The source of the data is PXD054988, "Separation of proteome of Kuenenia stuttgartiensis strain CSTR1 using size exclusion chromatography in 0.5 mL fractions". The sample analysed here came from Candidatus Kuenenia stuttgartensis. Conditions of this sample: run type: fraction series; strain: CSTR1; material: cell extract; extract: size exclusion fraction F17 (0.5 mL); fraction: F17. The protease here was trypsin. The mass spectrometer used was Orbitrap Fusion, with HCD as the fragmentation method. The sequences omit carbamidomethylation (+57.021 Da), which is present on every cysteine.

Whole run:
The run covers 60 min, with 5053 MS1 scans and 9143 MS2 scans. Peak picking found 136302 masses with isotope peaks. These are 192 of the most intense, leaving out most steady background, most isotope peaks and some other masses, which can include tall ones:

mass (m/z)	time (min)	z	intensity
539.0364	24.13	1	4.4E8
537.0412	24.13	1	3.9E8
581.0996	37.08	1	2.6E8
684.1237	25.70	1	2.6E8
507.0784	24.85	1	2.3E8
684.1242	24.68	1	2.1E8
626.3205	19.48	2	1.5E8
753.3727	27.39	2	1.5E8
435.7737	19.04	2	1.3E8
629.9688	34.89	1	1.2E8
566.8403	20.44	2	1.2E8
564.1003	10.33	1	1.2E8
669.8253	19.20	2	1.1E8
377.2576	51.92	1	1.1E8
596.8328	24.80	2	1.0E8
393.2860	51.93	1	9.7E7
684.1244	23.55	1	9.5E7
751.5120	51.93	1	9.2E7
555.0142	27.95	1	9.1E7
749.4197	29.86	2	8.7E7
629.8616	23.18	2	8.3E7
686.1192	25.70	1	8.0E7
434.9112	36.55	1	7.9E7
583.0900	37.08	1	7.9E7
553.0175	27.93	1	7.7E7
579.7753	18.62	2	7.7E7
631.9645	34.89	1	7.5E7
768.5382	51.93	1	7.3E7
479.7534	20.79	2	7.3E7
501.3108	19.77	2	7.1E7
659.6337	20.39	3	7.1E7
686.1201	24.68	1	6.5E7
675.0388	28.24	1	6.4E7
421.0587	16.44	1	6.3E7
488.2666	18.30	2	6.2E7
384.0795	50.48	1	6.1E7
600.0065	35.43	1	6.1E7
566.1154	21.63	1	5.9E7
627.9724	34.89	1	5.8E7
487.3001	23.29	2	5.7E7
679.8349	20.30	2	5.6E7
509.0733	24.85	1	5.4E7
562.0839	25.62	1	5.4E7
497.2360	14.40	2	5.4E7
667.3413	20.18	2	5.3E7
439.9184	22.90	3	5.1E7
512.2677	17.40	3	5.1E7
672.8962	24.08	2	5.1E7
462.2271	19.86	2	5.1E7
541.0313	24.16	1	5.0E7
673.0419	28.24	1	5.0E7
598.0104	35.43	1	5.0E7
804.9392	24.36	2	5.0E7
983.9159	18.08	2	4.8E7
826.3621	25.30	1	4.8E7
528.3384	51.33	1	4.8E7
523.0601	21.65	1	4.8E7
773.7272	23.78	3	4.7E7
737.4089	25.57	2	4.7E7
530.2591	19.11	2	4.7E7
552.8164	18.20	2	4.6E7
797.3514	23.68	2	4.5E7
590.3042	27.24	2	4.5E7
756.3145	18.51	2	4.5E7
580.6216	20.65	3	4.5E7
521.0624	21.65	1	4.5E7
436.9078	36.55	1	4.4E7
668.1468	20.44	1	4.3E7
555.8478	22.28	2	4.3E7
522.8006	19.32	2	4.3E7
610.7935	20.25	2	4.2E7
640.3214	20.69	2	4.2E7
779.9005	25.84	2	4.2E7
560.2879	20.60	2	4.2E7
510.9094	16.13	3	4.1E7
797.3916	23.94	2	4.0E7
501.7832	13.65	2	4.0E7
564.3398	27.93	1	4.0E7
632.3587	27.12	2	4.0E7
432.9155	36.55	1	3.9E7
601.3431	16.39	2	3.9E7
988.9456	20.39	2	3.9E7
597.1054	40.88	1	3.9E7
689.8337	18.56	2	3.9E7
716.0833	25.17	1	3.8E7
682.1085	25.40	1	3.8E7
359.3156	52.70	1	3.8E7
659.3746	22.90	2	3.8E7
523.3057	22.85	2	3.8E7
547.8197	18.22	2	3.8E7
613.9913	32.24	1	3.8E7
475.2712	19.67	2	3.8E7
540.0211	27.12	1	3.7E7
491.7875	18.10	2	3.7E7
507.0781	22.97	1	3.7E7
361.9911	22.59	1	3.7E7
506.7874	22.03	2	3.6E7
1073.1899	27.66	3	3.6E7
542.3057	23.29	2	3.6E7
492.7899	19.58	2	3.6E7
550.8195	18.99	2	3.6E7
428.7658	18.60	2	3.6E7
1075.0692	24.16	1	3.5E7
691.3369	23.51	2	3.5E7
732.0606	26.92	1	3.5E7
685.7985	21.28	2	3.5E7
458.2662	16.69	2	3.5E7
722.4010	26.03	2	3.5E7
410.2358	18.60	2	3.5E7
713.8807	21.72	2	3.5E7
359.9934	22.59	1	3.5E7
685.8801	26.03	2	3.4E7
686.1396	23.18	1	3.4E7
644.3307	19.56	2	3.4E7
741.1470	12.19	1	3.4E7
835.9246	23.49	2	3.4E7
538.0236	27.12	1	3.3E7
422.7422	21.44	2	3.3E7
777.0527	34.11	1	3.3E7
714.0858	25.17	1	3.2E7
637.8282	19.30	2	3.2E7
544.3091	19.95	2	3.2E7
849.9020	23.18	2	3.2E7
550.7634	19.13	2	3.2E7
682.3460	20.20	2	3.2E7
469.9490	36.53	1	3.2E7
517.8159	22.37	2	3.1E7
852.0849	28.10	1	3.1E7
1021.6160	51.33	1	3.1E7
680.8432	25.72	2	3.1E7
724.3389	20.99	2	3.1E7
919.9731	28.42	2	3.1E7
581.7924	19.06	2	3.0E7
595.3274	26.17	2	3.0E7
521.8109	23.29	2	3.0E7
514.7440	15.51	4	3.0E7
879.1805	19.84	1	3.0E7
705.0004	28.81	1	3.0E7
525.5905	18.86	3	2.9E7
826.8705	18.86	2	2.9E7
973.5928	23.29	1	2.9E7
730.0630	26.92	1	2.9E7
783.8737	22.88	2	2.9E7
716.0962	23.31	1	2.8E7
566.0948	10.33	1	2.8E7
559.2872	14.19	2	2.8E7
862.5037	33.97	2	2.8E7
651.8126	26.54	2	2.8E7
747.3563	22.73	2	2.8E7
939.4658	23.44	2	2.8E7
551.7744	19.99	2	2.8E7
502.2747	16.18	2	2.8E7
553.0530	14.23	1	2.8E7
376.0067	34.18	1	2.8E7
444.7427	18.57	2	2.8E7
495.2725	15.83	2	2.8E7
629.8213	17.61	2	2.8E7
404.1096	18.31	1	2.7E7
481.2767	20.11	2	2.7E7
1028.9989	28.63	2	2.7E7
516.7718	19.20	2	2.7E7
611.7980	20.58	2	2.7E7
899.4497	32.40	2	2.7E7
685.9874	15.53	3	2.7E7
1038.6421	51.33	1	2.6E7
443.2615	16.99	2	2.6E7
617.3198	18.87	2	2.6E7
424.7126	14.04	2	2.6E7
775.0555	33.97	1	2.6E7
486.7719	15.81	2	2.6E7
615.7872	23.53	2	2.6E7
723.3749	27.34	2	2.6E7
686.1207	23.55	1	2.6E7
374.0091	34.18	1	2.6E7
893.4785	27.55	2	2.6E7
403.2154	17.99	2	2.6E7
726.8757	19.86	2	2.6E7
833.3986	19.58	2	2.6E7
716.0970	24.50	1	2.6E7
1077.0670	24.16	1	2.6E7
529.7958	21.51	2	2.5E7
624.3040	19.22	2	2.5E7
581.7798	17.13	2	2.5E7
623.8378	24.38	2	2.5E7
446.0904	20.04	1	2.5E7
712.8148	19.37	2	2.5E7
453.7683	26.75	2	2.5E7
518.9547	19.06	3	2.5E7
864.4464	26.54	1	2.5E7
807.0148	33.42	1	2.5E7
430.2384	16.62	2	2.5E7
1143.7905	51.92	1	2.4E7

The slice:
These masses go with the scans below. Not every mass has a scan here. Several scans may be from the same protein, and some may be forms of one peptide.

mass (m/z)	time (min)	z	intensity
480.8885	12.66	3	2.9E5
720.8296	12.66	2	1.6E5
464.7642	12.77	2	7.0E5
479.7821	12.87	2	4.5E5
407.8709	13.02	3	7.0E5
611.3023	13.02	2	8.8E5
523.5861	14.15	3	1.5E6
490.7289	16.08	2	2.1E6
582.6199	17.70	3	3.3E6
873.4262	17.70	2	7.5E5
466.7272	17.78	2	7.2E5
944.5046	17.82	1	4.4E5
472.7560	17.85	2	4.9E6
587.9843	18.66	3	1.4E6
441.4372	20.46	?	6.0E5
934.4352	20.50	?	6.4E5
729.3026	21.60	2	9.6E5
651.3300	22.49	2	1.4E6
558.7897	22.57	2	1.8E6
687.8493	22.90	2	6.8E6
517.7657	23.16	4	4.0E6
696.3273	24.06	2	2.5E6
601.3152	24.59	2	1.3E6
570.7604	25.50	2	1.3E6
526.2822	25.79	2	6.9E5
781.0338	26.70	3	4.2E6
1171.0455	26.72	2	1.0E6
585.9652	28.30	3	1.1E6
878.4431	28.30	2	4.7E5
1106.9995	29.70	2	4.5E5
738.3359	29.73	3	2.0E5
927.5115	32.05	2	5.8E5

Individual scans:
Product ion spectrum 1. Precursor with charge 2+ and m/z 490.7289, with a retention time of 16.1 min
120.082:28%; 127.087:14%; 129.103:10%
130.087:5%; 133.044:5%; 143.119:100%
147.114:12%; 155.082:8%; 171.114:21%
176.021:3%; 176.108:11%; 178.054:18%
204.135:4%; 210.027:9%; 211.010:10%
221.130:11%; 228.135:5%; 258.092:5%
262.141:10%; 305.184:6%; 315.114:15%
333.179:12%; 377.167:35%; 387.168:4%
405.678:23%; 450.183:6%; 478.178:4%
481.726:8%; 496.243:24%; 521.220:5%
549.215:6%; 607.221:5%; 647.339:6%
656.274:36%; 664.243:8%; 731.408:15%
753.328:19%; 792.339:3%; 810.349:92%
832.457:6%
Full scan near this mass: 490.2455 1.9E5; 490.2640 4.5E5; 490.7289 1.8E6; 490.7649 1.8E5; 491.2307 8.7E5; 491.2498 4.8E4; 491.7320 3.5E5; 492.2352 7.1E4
Peaks accounted for: 147.114 -> y1 | 262.141 -> y2 | 333.179 -> y3 | 496.243 -> y4 | 656.274 -> y5 | 753.328 -> y6 | 377.167 -> y6++ | 810.349 -> y7 | 405.678 -> y7++ | 171.114 -> b2 | 228.135 -> b3 | 129.103 -> y1-H2O | 130.087 -> y1-NH3 | 792.339 -> y7-H2O | 143.119 -> a2 | 481.726 -> prec-H2O++ | 127.087 -> GP-CO internal | 155.082 -> GP internal | 258.092 -> PC internal | 315.114 -> GPC internal | 478.178 -> GPCY internal | 607.221 -> PCYAD internal | 133.044 -> Imm-C(cam)
Proposed sequence: GIGPCYADK (prob. 99%)

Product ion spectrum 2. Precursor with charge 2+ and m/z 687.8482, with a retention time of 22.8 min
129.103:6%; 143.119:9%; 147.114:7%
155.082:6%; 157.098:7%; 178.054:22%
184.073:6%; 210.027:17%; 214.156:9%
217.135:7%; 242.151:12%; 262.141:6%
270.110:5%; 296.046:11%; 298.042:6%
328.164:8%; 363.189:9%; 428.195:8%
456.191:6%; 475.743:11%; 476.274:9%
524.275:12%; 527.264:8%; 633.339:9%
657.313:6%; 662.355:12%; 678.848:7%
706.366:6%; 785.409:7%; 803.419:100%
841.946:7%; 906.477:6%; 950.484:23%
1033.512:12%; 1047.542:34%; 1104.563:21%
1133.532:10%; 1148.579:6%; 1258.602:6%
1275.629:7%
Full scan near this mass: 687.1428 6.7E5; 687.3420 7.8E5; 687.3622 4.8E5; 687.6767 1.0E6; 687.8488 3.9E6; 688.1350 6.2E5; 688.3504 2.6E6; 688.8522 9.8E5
Peaks accounted for: 147.114 -> y1 | 262.141 -> y2 | 363.189 -> y3 | 476.274 -> y4 | 706.366 -> y6 | 803.419 -> y7 | 950.484 -> y8 | 475.743 -> y8++ | 1047.542 -> y9 | 524.275 -> y9++ | 1104.563 -> y10 | 1275.629 -> y12 | 157.098 -> b2 | 328.164 -> b4 | 785.409 -> y7-H2O | 1258.602 -> y12-NH3 | 129.103 -> a2 | 678.848 -> prec-H2O++ | 155.082 -> GP internal | 657.313 -> PTELTD internal
Proposed sequence: VGNGPFPTELTDK (prob. 99%)

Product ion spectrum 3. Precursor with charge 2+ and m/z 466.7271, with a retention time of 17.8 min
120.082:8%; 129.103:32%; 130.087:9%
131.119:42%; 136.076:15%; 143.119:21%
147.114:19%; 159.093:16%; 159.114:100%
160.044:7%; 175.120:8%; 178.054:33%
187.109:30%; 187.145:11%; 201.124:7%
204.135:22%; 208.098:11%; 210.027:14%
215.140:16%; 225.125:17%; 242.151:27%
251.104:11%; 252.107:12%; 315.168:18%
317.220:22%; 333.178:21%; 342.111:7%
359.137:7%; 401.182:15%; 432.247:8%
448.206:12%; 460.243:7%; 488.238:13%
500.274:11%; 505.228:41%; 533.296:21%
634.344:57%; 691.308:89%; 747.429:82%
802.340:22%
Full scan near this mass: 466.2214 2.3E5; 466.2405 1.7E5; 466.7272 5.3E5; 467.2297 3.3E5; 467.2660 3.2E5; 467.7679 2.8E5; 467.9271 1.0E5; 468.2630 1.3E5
Peaks accounted for: 147.114 -> y1 | 204.135 -> y2 | 333.178 -> y3 | 448.206 -> y4 | 505.228 -> y5 | 691.308 -> y6 | 242.151 -> b2 | 129.103 -> y1-H2O | 130.087 -> y1-NH3 | 187.109 -> y2-NH3 | 315.168 -> y3-H2O | 802.340 -> y7-NH3 | 401.182 -> y7-H2O++ | 225.125 -> b2-NH3 | 359.137 -> WGD internal | 159.093 -> Imm-W
Proposed sequence: LQWGDEGK (prob. 99%)

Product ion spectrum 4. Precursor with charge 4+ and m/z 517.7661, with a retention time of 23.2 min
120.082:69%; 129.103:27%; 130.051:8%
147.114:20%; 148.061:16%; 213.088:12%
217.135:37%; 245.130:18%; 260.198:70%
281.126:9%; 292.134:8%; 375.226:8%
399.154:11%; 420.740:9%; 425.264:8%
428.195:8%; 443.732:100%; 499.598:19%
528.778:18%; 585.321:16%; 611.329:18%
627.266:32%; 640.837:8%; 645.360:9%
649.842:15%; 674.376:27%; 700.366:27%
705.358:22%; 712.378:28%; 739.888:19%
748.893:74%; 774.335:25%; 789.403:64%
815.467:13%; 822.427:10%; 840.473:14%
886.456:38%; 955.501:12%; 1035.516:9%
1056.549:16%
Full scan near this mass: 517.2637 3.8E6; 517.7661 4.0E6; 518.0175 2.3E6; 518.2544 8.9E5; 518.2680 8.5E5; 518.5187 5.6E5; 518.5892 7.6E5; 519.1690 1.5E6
Against scan 2, this peptide measures about 693.35 Da heavier. Shifted by that mass, divided by the ion's charge: that scan's y1 to 840.473 (y7 here), y2 to 955.501 (y8 here), y3 to 1056.549 (y9 here), y8++ to 822.427 (y14++ here).
Peaks accounted for: 425.264 -> y3 | 611.329 -> y5 | 712.378 -> y6 | 840.473 -> y7 | 420.740 -> y7++ | 955.501 -> y8 | 1056.549 -> y9 | 528.778 -> y9++ | 585.321 -> y10++ | 649.842 -> y11++ | 700.366 -> y12++ | 748.893 -> y13++ | 499.598 -> y13+++ | 822.427 -> y14++ | 640.837 -> y11-H2O++ | 739.888 -> y13-H2O++ | 129.103 -> a2 | 120.082 -> Imm-F
Proposed sequence: VGNGPFPTELTDKTGEHLR (prob. 99%)
Another precursor seems to contribute: FPDGEIDLK (2+), giving 147.114 -> y1 | 245.130 -> b2 | 260.198 -> y2 | 375.226 -> y3 | 674.376 -> y6 | 774.335 -> b7 | 789.403 -> y7 | 886.456 -> y8

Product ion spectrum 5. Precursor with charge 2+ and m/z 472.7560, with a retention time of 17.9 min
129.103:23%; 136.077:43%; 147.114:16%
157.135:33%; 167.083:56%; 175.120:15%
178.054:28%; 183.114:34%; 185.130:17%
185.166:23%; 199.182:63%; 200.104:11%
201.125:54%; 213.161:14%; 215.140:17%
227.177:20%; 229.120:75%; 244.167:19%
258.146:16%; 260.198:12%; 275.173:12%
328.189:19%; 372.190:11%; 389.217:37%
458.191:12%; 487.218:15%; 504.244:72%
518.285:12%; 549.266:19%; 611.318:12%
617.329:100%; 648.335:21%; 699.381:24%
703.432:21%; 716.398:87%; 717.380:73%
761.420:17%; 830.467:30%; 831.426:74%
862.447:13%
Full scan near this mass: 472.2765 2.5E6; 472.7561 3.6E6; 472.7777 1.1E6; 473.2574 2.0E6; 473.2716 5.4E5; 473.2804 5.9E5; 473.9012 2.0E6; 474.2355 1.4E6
Peaks accounted for: 147.114 -> y1 | 275.173 -> y2 | 389.217 -> y3 | 504.244 -> y4 | 617.329 -> y5 | 716.398 -> y6 | 831.426 -> y7 | 229.120 -> b2 | 328.189 -> b3 | 129.103 -> y1-H2O | 258.146 -> y2-NH3 | 372.190 -> y3-NH3 | 487.218 -> y4-NH3 | 201.125 -> a2 | 185.166 -> VL-CO internal | 213.161 -> VL internal
Proposed sequence: LDVLDNQK (prob. 99%)

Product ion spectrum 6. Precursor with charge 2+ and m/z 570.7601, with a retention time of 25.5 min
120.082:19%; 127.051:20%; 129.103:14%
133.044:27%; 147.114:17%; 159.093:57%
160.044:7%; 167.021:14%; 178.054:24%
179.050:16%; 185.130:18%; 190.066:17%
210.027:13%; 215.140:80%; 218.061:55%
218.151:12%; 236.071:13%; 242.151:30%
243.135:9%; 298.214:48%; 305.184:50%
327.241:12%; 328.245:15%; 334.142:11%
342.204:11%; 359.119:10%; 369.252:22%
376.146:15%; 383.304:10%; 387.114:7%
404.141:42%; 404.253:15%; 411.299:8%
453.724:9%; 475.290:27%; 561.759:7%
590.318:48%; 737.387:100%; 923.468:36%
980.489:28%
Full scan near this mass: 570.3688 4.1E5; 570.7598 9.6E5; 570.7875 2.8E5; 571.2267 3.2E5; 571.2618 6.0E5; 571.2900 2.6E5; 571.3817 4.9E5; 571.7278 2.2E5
Peaks accounted for: 147.114 -> y1 | 218.151 -> y2 | 305.184 -> y3 | 404.253 -> y4 | 475.290 -> y5 | 590.318 -> y6 | 737.387 -> y7 | 923.468 -> y8 | 980.489 -> y9 | 218.061 -> b2 | 404.141 -> b3 | 129.103 -> y1-H2O | 453.724 -> y8-NH3++ | 133.044 -> a1 | 190.066 -> a2 | 376.146 -> a3 | 561.759 -> prec-H2O++ | 334.142 -> FDA internal | 120.082 -> Imm-F | 159.093 -> Imm-W
Proposed sequence: CGWFDAVSAK (prob. 99%)

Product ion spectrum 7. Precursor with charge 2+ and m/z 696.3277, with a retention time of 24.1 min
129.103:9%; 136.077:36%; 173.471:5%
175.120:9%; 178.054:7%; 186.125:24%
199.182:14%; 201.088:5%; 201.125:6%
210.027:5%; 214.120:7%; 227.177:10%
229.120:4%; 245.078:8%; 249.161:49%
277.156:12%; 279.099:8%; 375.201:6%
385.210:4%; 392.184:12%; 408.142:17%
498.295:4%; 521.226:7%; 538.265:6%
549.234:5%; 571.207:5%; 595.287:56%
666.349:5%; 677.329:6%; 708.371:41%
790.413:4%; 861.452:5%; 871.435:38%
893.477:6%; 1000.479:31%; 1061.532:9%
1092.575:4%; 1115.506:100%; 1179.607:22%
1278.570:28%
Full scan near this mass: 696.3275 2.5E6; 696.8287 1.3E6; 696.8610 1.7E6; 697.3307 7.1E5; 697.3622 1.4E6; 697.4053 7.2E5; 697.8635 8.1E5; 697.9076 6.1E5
Peaks accounted for: 175.120 -> y1 | 375.201 -> y3 | 538.265 -> y4 | 595.287 -> y5 | 708.371 -> y6 | 871.435 -> y7 | 1000.479 -> y8 | 1115.506 -> y9 | 1278.570 -> y10 | 277.156 -> b2 | 392.184 -> b3 | 521.226 -> b4 | 249.161 -> a2 | 201.088 -> AE internal | 245.078 -> DE internal | 279.099 -> YD internal | 408.142 -> YDE internal | 571.207 -> YDEY internal | 136.077 -> Imm-Y
Proposed sequence: IYDEYLGYAER (prob. 99%)

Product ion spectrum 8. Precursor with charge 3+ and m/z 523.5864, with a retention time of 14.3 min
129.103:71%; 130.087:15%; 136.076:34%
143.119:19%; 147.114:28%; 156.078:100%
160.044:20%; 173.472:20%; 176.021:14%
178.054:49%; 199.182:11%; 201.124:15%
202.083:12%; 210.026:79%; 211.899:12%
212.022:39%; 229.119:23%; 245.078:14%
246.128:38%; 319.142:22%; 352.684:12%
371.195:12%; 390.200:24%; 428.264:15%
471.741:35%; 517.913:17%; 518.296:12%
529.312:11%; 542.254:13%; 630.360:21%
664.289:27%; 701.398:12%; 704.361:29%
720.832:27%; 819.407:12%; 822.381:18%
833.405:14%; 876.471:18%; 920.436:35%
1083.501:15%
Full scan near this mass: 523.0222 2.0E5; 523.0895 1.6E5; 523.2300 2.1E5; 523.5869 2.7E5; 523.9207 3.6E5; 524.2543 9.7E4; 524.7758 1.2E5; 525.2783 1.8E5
Peaks accounted for: 147.114 -> y1 | 390.200 -> y4 | 518.296 -> y5 | 704.361 -> y7 | 352.684 -> y7++ | 833.405 -> y8 | 920.436 -> y9 | 1083.501 -> y10 | 542.254 -> y10++ | 664.289 -> y12++ | 720.832 -> y13++ | 129.103 -> y1-H2O | 130.087 -> y1-NH3 | 517.913 -> prec-NH3+++ | 136.076 -> Imm-Y
Proposed sequence: KLDEYSEGEKGGEK (prob. 99%)

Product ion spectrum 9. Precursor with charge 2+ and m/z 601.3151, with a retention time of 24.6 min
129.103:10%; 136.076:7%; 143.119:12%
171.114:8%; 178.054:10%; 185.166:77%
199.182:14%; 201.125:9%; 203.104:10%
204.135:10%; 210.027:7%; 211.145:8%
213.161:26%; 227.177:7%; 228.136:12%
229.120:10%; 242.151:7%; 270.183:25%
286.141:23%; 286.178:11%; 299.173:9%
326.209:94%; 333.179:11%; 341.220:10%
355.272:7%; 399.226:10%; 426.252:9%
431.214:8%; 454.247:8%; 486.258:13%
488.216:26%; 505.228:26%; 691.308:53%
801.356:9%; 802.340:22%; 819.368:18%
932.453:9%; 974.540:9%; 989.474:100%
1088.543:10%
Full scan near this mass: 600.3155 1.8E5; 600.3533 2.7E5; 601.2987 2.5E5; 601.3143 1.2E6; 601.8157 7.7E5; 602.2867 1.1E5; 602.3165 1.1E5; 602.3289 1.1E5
Compared with scan 3, this peptide measures about 269.18 Da heavier. Recurring here: that scan's y2, y3, y5 and y6.
Peaks accounted for: 204.135 -> y2 | 333.179 -> y3 | 505.228 -> y5 | 691.308 -> y6 | 819.368 -> y7 | 932.453 -> y8 | 989.474 -> y9 | 1088.543 -> y10 | 213.161 -> b2 | 270.183 -> b3 | 129.103 -> y1-H2O | 801.356 -> y7-H2O | 802.340 -> y7-NH3 | 185.166 -> a2 | 143.119 -> GL-CO internal | 171.114 -> GL internal | 242.151 -> LQ internal | 299.173 -> GLQ internal
Proposed sequence: LVGLQWGDEGK (prob. 99%)

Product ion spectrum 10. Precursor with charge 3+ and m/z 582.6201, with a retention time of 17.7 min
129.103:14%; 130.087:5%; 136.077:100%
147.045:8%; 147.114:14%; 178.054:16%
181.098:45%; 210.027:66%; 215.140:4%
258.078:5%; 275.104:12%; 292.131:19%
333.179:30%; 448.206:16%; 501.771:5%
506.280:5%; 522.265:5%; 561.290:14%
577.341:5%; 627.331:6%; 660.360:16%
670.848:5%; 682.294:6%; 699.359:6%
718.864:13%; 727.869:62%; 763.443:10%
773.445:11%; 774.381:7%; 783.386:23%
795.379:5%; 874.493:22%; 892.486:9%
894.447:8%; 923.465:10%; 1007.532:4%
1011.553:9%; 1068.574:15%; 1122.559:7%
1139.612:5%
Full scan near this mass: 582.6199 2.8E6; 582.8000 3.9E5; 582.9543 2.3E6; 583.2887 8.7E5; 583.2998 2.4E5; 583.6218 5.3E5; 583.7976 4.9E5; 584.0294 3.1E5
Peaks accounted for: 147.114 -> y1 | 333.179 -> y3 | 448.206 -> y4 | 561.290 -> y5 | 660.360 -> y6 | 773.445 -> y7 | 874.493 -> y8 | 1011.553 -> y9 | 506.280 -> y9++ | 1068.574 -> y10 | 1139.612 -> y11 | 627.331 -> y12++ | 670.848 -> y13++ | 699.359 -> y14++ | 727.869 -> y15++ | 292.131 -> b2 | 129.103 -> y1-H2O | 130.087 -> y1-NH3 | 718.864 -> y15-H2O++ | 783.386 -> y16-NH3++ | 275.104 -> b2-NH3 | 215.140 -> TI internal | 136.077 -> Imm-Y
Proposed sequence: YQGGSNAGHTIVIDGEK (prob. 99%)

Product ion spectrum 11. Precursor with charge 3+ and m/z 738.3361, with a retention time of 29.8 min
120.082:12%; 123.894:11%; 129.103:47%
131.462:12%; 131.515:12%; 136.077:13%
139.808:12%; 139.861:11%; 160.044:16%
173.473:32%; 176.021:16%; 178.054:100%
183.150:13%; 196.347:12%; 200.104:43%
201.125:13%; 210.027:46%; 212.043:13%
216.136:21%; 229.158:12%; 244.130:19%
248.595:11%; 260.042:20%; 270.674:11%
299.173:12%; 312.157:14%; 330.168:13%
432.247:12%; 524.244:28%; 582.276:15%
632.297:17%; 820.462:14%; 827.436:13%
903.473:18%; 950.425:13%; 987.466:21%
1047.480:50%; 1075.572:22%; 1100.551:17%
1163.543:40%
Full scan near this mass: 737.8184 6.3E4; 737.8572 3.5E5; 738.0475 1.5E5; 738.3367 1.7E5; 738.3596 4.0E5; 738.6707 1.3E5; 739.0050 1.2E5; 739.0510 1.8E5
Peaks accounted for: 950.425 -> y8 | 1047.480 -> y9 | 524.244 -> y9++ | 632.297 -> b5 | 129.103 -> y1-H2O | 216.136 -> y2-H2O | 136.077 -> Imm-Y
Proposed sequence: EYEPIYEELPGWQEDTSK (prob. 60%); something else (prob. 40%)

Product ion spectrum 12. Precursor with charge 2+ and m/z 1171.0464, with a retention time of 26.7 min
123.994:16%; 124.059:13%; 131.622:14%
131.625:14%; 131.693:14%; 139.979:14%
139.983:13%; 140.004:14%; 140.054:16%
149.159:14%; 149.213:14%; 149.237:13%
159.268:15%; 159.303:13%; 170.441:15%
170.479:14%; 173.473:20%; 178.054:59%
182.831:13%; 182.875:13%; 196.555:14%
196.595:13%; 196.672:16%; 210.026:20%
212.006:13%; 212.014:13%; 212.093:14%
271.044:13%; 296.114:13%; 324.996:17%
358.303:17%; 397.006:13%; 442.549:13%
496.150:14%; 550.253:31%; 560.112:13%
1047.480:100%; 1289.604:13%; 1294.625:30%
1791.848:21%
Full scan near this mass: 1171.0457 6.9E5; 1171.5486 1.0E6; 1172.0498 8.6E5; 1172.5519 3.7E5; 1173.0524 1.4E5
Peaks accounted for: 1047.480 -> y9 | 1289.604 -> y11 | 1791.848 -> y15 | 550.253 -> b4 | 1294.625 -> b10
Proposed sequence: KEYEPIYEELPGWQEDTSK (prob. 60%); something else (prob. 40%)

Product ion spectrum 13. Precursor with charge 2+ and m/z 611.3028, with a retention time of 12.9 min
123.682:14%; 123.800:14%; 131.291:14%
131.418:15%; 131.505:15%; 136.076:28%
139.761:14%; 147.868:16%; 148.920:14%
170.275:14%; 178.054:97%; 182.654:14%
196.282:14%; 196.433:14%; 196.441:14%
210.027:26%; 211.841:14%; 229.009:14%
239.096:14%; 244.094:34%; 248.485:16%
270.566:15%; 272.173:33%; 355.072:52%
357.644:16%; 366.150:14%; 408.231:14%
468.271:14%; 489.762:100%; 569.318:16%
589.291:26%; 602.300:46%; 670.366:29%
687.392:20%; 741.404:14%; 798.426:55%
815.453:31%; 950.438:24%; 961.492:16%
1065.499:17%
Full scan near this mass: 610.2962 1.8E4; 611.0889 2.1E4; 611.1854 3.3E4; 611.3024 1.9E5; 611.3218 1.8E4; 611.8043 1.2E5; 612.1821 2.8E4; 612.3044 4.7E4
Peaks accounted for: 272.173 -> y2 | 687.392 -> y6 | 815.453 -> y8 | 408.231 -> y8++ | 489.762 -> y9++ | 244.094 -> b3 | 950.438 -> b10 | 468.271 -> y4-NH3 | 569.318 -> y5-NH3 | 670.366 -> y6-NH3 | 741.404 -> y7-NH3 | 798.426 -> y8-NH3 | 961.492 -> y9-NH3 | 602.300 -> prec-H2O++ | 136.076 -> Imm-Y
Proposed sequence: GGEYGATTGRPR (prob. 90%)

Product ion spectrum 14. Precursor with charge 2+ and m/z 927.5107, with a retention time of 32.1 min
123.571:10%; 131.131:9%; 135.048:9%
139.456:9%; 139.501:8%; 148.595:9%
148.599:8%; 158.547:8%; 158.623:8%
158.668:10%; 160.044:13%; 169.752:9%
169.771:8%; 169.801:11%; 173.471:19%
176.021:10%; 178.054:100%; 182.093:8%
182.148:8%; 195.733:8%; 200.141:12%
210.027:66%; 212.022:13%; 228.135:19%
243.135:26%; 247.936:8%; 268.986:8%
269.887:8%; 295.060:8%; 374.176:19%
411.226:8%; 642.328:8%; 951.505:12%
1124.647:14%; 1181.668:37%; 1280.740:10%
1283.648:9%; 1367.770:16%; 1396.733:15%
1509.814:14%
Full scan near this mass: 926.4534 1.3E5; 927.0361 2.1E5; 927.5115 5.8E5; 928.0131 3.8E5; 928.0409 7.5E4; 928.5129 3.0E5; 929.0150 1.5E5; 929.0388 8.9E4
Peaks accounted for: 1124.647 -> y10 | 1181.668 -> y11 | 1280.740 -> y12 | 1367.770 -> y13 | 243.135 -> b2 | 374.176 -> b3 | 1283.648 -> b12 | 642.328 -> b12++ | 1396.733 -> b13 | 1509.814 -> b14
Proposed sequence: IEMLSVGPDRGQIINLV (prob. 99%)

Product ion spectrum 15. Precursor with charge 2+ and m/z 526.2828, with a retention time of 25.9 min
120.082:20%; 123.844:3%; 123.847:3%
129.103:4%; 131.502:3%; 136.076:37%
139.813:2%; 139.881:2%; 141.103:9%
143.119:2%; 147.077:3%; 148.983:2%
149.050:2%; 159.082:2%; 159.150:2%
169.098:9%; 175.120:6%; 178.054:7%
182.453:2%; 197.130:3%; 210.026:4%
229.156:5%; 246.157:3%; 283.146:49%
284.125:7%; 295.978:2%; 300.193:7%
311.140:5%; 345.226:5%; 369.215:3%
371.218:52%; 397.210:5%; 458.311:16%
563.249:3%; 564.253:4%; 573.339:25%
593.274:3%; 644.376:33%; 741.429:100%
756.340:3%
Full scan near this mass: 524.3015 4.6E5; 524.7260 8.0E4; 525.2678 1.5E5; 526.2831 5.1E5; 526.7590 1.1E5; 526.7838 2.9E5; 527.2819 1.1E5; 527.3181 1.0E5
Peaks accounted for: 175.120 -> y1 | 246.157 -> y2 | 345.226 -> y3 | 458.311 -> y4 | 573.339 -> y5 | 644.376 -> y6 | 741.429 -> y7 | 371.218 -> y7++ | 311.140 -> b2 | 283.146 -> a2 | 141.103 -> PA-CO internal | 169.098 -> PA internal | 284.125 -> PAD internal | 397.210 -> PADL internal | 120.082 -> Imm-F | 136.076 -> Imm-Y
Proposed sequence: YFPADLVAR (prob. 99%)

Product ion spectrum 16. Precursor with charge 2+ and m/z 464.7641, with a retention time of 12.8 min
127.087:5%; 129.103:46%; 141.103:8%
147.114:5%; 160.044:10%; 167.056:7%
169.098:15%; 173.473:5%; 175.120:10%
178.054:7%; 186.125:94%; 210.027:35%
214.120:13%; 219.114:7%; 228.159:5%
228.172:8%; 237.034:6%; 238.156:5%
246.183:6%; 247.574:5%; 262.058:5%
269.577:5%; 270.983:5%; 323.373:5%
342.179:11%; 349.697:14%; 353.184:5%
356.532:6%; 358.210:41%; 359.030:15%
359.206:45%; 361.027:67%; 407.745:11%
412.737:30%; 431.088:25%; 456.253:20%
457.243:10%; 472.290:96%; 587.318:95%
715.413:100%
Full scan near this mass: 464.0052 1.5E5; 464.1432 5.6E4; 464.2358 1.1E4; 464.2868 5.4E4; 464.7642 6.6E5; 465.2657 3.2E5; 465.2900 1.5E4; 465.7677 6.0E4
Peaks accounted for: 175.120 -> y1 | 359.206 -> y3 | 472.290 -> y4 | 587.318 -> y5 | 715.413 -> y6 | 358.210 -> y6++ | 407.745 -> y7++ | 214.120 -> b2 | 457.243 -> b4 | 342.179 -> y3-NH3 | 349.697 -> y6-NH3++ | 186.125 -> a2 | 456.253 -> prec-NH3++ | 228.172 -> VK internal
Proposed sequence: NVKDIPSR (prob. 99%)

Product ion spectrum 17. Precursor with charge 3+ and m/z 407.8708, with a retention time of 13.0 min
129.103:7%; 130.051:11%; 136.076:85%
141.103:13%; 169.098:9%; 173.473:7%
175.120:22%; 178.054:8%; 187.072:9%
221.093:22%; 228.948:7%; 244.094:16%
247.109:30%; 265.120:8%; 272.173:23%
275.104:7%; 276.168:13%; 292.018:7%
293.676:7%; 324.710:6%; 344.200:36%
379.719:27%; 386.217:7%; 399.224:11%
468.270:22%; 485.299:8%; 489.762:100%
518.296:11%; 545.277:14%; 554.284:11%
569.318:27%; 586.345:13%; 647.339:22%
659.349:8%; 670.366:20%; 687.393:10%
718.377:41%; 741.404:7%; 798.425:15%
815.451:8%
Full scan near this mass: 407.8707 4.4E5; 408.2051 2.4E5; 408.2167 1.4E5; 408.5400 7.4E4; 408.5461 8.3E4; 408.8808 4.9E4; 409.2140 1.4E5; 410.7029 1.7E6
Same neutral mass as scan 13, in a different charge state and at about the same time. The peaks in common include scan 13's b3, y2, y6, y8 and y9++.
Peaks accounted for: 175.120 -> y1 | 272.173 -> y2 | 485.299 -> y4 | 586.345 -> y5 | 293.676 -> y5++ | 687.393 -> y6 | 344.200 -> y6++ | 379.719 -> y7++ | 815.451 -> y8 | 489.762 -> y9++ | 554.284 -> y10++ | 244.094 -> b3 | 468.270 -> y4-NH3 | 569.318 -> y5-NH3 | 670.366 -> y6-NH3 | 741.404 -> y7-NH3 | 798.425 -> y8-NH3 | 399.224 -> y8-H2O++ | 545.277 -> y10-H2O++ | 187.072 -> GE internal | 221.093 -> YG internal | 136.076 -> Imm-Y
Proposed sequence: GGEYGATTGRPR (prob. 99%)

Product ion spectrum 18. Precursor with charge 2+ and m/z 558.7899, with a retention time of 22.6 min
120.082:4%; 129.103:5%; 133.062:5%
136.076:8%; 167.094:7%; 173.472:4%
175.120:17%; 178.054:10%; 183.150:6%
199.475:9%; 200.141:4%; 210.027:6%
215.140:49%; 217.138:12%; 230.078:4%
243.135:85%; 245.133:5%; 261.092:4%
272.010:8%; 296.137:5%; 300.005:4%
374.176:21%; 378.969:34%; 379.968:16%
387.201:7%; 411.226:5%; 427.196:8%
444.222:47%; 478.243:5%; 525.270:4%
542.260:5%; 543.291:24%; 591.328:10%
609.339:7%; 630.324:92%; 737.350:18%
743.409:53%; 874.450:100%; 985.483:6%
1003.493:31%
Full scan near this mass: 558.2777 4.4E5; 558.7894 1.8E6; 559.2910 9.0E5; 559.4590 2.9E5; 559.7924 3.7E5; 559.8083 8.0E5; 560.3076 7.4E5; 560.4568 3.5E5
Compared with scan 14, this peptide measures about 737.44 Da lighter. The peaks in common include that scan's b2 and b3. Shifted by that mass: that scan's y10 to 387.201 (y3 here), y11 to 444.222 (y4 here), y12 to 543.291 (y5 here), y13 to 630.324 (y6 here).
Peaks accounted for: 175.120 -> y1 | 387.201 -> y3 | 444.222 -> y4 | 543.291 -> y5 | 630.324 -> y6 | 743.409 -> y7 | 874.450 -> y8 | 1003.493 -> y9 | 243.135 -> b2 | 374.176 -> b3 | 427.196 -> y4-NH3 | 985.483 -> y9-H2O | 215.140 -> a2 | 217.138 -> ML-CO internal | 245.133 -> ML internal | 261.092 -> EM internal
Proposed sequence: IEMLSVGPDR (prob. 99%)

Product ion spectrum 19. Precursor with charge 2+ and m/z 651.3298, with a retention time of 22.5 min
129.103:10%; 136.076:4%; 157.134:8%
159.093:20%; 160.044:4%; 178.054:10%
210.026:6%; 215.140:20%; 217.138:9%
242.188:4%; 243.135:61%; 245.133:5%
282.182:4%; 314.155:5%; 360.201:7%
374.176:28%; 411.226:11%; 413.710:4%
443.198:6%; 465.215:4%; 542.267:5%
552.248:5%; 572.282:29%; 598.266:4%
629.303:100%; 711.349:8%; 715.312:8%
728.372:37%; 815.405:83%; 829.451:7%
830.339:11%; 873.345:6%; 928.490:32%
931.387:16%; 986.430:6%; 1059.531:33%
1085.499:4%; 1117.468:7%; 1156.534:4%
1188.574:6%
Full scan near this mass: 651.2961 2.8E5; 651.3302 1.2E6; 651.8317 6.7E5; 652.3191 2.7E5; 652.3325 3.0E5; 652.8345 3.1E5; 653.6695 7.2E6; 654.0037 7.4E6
Compared with scan 18, the neutral mass is about 185.08 Da heavier. The peaks in common include that scan's b2 and b3. Moved by the same mass: scan 18's y1 to 360.201 (y3 here), y3 to 572.282 (y5 here), y4 to 629.303 (y6 here), y5 to 728.372 (y7 here), y6 to 815.405 (y8 here).
Peaks accounted for: 360.201 -> y3 | 572.282 -> y5 | 629.303 -> y6 | 728.372 -> y7 | 815.405 -> y8 | 928.490 -> y9 | 1059.531 -> y10 | 1188.574 -> y11 | 243.135 -> b2 | 374.176 -> b3 | 711.349 -> y7-NH3 | 215.140 -> a2 | 217.138 -> ML-CO internal | 245.133 -> ML internal
Proposed sequence: IEMLSVGPDRGQ (prob. 99%)

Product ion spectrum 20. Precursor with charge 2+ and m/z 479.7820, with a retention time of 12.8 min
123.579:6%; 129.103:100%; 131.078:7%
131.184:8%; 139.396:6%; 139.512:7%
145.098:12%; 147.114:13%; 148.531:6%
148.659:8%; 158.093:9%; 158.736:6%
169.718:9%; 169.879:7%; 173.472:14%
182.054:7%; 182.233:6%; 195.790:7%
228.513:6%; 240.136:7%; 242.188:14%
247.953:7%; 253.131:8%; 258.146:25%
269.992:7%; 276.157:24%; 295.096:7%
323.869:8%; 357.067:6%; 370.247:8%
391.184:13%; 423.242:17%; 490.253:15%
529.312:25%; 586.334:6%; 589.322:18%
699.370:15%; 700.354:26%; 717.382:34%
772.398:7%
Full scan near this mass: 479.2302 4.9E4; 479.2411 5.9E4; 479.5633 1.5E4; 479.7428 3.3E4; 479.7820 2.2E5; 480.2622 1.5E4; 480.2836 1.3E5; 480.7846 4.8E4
Peaks accounted for: 147.114 -> y1 | 276.157 -> y2 | 391.184 -> y3 | 490.253 -> y4 | 589.322 -> y5 | 717.382 -> y6 | 423.242 -> y7++ | 242.188 -> b2 | 370.247 -> b3 | 129.103 -> y1-H2O | 258.146 -> y2-H2O | 699.370 -> y6-H2O | 700.354 -> y6-NH3
Proposed sequence: LKQVVDEK (prob. 99%)

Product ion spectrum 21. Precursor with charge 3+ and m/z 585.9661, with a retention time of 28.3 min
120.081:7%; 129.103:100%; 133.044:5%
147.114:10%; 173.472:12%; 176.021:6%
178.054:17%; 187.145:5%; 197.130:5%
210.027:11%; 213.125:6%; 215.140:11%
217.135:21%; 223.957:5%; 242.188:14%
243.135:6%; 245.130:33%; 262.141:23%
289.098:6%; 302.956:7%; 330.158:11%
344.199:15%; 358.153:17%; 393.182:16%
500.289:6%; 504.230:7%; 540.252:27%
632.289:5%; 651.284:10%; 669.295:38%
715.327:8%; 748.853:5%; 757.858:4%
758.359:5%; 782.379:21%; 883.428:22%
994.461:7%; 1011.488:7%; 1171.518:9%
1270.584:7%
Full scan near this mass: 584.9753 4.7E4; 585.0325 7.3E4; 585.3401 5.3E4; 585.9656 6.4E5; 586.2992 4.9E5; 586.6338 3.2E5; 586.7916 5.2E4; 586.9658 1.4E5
Peaks accounted for: 147.114 -> y1 | 262.141 -> y2 | 393.182 -> y3 | 540.252 -> y4 | 669.295 -> y5 | 782.379 -> y6 | 883.428 -> y7 | 1011.488 -> y8 | 1171.518 -> y9 | 1270.584 -> y10 | 757.858 -> y12++ | 242.188 -> b2 | 129.103 -> y1-H2O | 651.284 -> y5-H2O | 994.461 -> y8-NH3 | 748.853 -> y12-H2O++ | 187.145 -> TI-CO internal | 197.130 -> TI-H2O internal | 215.140 -> TI internal | 217.135 -> PF-CO internal | 243.135 -> IE internal | 245.130 -> PF internal | 289.098 -> CQ internal | 344.199 -> PFV internal | 504.230 -> PFVC internal | 632.289 -> PFVCQ internal | 120.081 -> Imm-F | 133.044 -> Imm-C(cam) | 758.359 -> y12++ 13C
Proposed sequence: IKPFVCQTIEFMDK (prob. 99%)

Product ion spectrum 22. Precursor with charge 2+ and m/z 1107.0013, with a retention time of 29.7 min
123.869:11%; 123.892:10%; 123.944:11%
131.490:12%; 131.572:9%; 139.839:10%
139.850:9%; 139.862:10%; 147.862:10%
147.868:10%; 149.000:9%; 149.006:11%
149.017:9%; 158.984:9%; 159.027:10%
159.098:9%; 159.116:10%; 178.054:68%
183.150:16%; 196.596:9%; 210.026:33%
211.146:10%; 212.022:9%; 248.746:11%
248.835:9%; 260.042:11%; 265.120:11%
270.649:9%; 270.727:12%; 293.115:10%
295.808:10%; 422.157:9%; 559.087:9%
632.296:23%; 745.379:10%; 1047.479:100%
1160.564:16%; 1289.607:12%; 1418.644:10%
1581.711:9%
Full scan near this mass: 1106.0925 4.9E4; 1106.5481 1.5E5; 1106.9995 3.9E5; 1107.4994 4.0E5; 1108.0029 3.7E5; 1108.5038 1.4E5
Peaks accounted for: 1047.479 -> y9 | 1160.564 -> y10 | 1289.607 -> y11 | 1418.644 -> y12 | 1581.711 -> y13 | 293.115 -> b2 | 422.157 -> b3 | 632.296 -> b5 | 265.120 -> a2 | 745.379 -> PIYEEL internal
Proposed sequence: EYEPIYEELPGWQEDTSK (prob. 90%)

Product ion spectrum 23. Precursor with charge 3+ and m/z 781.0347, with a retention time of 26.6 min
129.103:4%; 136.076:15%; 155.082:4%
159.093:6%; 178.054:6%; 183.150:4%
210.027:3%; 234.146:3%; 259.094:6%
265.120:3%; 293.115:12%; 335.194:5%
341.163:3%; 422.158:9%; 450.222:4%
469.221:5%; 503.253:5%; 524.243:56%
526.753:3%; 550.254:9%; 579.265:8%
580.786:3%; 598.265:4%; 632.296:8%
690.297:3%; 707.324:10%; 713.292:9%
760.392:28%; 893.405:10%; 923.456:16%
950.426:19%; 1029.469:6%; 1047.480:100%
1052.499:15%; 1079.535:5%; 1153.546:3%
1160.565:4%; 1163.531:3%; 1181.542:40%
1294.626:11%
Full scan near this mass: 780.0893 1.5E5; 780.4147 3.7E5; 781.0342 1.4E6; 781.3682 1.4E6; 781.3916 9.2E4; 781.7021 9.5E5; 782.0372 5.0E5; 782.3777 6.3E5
Relative to scan 22, this peptide measures about 128.09 Da heavier. Shared peaks include scan 22's y9 and y10. Moved by the same mass: that scan's b3 to 550.254 (b4 here), b5 to 760.392 (b6 here).
Peaks accounted for: 234.146 -> y2 | 335.194 -> y3 | 450.222 -> y4 | 579.265 -> y5 | 707.324 -> y6 | 893.405 -> y7 | 950.426 -> y8 | 1047.480 -> y9 | 524.243 -> y9++ | 1160.565 -> y10 | 580.786 -> y10++ | 550.254 -> b4 | 760.392 -> b6 | 923.456 -> b7 | 1052.499 -> b8 | 526.753 -> b8++ | 1181.542 -> b9 | 1294.626 -> b10 | 129.103 -> y1-H2O | 690.297 -> y6-NH3 | 1029.469 -> y9-H2O | 1163.531 -> b9-H2O | 1153.546 -> a9 | 155.082 -> PG internal | 259.094 -> EE internal | 265.120 -> EY-CO internal | 293.115 -> EY internal | 341.163 -> PGW internal | 422.158 -> EYE internal | 469.221 -> PGWQ internal | 503.253 -> YEPI internal | 598.265 -> PGWQE internal | 632.296 -> PIYEE internal | 713.292 -> PGWQED internal | 136.076 -> Imm-Y
Proposed sequence: KEYEPIYEELPGWQEDTSK (prob. 99%)

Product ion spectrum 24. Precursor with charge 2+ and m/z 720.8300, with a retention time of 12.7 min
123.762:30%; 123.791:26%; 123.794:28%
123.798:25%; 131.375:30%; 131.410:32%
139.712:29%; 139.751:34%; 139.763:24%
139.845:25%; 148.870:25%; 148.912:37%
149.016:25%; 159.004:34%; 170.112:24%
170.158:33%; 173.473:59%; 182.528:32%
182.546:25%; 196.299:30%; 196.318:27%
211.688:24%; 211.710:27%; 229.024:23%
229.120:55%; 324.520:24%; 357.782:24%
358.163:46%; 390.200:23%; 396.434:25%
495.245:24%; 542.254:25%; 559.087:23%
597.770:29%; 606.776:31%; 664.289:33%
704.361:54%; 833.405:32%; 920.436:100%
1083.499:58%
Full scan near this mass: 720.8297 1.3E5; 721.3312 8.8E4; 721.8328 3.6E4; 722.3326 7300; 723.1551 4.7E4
Against scan 8, the neutral mass is about 128.09 Da lighter. Recurring here: that scan's y4, y7, y8, y9, y10, y10++ and y12++.
Peaks accounted for: 390.200 -> y4 | 704.361 -> y7 | 833.405 -> y8 | 920.436 -> y9 | 1083.499 -> y10 | 542.254 -> y10++ | 606.776 -> y11++ | 664.289 -> y12++ | 229.120 -> b2 | 358.163 -> b3 | 597.770 -> y11-H2O++
Proposed sequence: LDEYSEGEKGGEK (prob. 99%)

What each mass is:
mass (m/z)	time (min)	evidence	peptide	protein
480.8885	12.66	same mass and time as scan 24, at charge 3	LDEYSEGEKGGEK	purA
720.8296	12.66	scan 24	LDEYSEGEKGGEK	purA
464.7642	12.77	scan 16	NVKDIPSR	purA
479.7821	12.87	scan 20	LKQVVDEK	purA
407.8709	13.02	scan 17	GGEYGATTGRPR	purA
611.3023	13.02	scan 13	GGEYGATTGRPR	purA
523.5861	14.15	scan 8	KLDEYSEGEKGGEK	purA
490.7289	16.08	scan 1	GIGPCYADK	purA
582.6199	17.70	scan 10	YQGGSNAGHTIVIDGEK	purA
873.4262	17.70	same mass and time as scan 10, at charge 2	YQGGSNAGHTIVIDGEK	purA
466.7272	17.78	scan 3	LQWGDEGK	purA
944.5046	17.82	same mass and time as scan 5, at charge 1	LDVLDNQK	purA
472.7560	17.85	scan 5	LDVLDNQK	purA
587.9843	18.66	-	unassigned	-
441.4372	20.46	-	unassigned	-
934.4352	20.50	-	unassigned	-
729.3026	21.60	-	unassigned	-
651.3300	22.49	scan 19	IEMLSVGPDRGQ	purA
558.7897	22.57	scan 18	IEMLSVGPDR	purA
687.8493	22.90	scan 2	VGNGPFPTELTDK	purA
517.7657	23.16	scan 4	VGNGPFPTELTDKTGEHLR	purA
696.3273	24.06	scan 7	IYDEYLGYAER	purA
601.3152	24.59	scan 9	LVGLQWGDEGK	purA
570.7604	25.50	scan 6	CGWFDAVSAK	purA
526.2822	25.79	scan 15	YFPADLVAR	purA
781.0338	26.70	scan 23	KEYEPIYEELPGWQEDTSK	purA
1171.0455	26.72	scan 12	KEYEPIYEELPGWQEDTSK (uncertain)	purA, if the peptide is right
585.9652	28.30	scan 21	IKPFVCQTIEFMDK	purA
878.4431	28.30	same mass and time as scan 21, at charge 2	IKPFVCQTIEFMDK	purA
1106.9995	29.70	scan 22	EYEPIYEELPGWQEDTSK	purA
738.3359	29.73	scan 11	EYEPIYEELPGWQEDTSK (uncertain)	purA, if the peptide is right
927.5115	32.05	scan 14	IEMLSVGPDRGQIINLV	purA

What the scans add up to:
- Scans 1, 2, 3, 4, 5, 6, 7, 8, 9, 10, 13, 14, 15, 16, 17, 18, 19, 20, 21, 22, 23 and 24: 21 peptides of Adenylosuccinate synthetase (purA, Q1PYE7, Kuenenia stuttgartiensis). These scans cover residues 7-17, 34-50, 113-126, 133-141, 162-169, 187-211, 274-292, 295-306, 308-317, 333-340, 357-384, 387-394 and 410-426 of its 426 residues. Scans 11 and 12 may belong here too.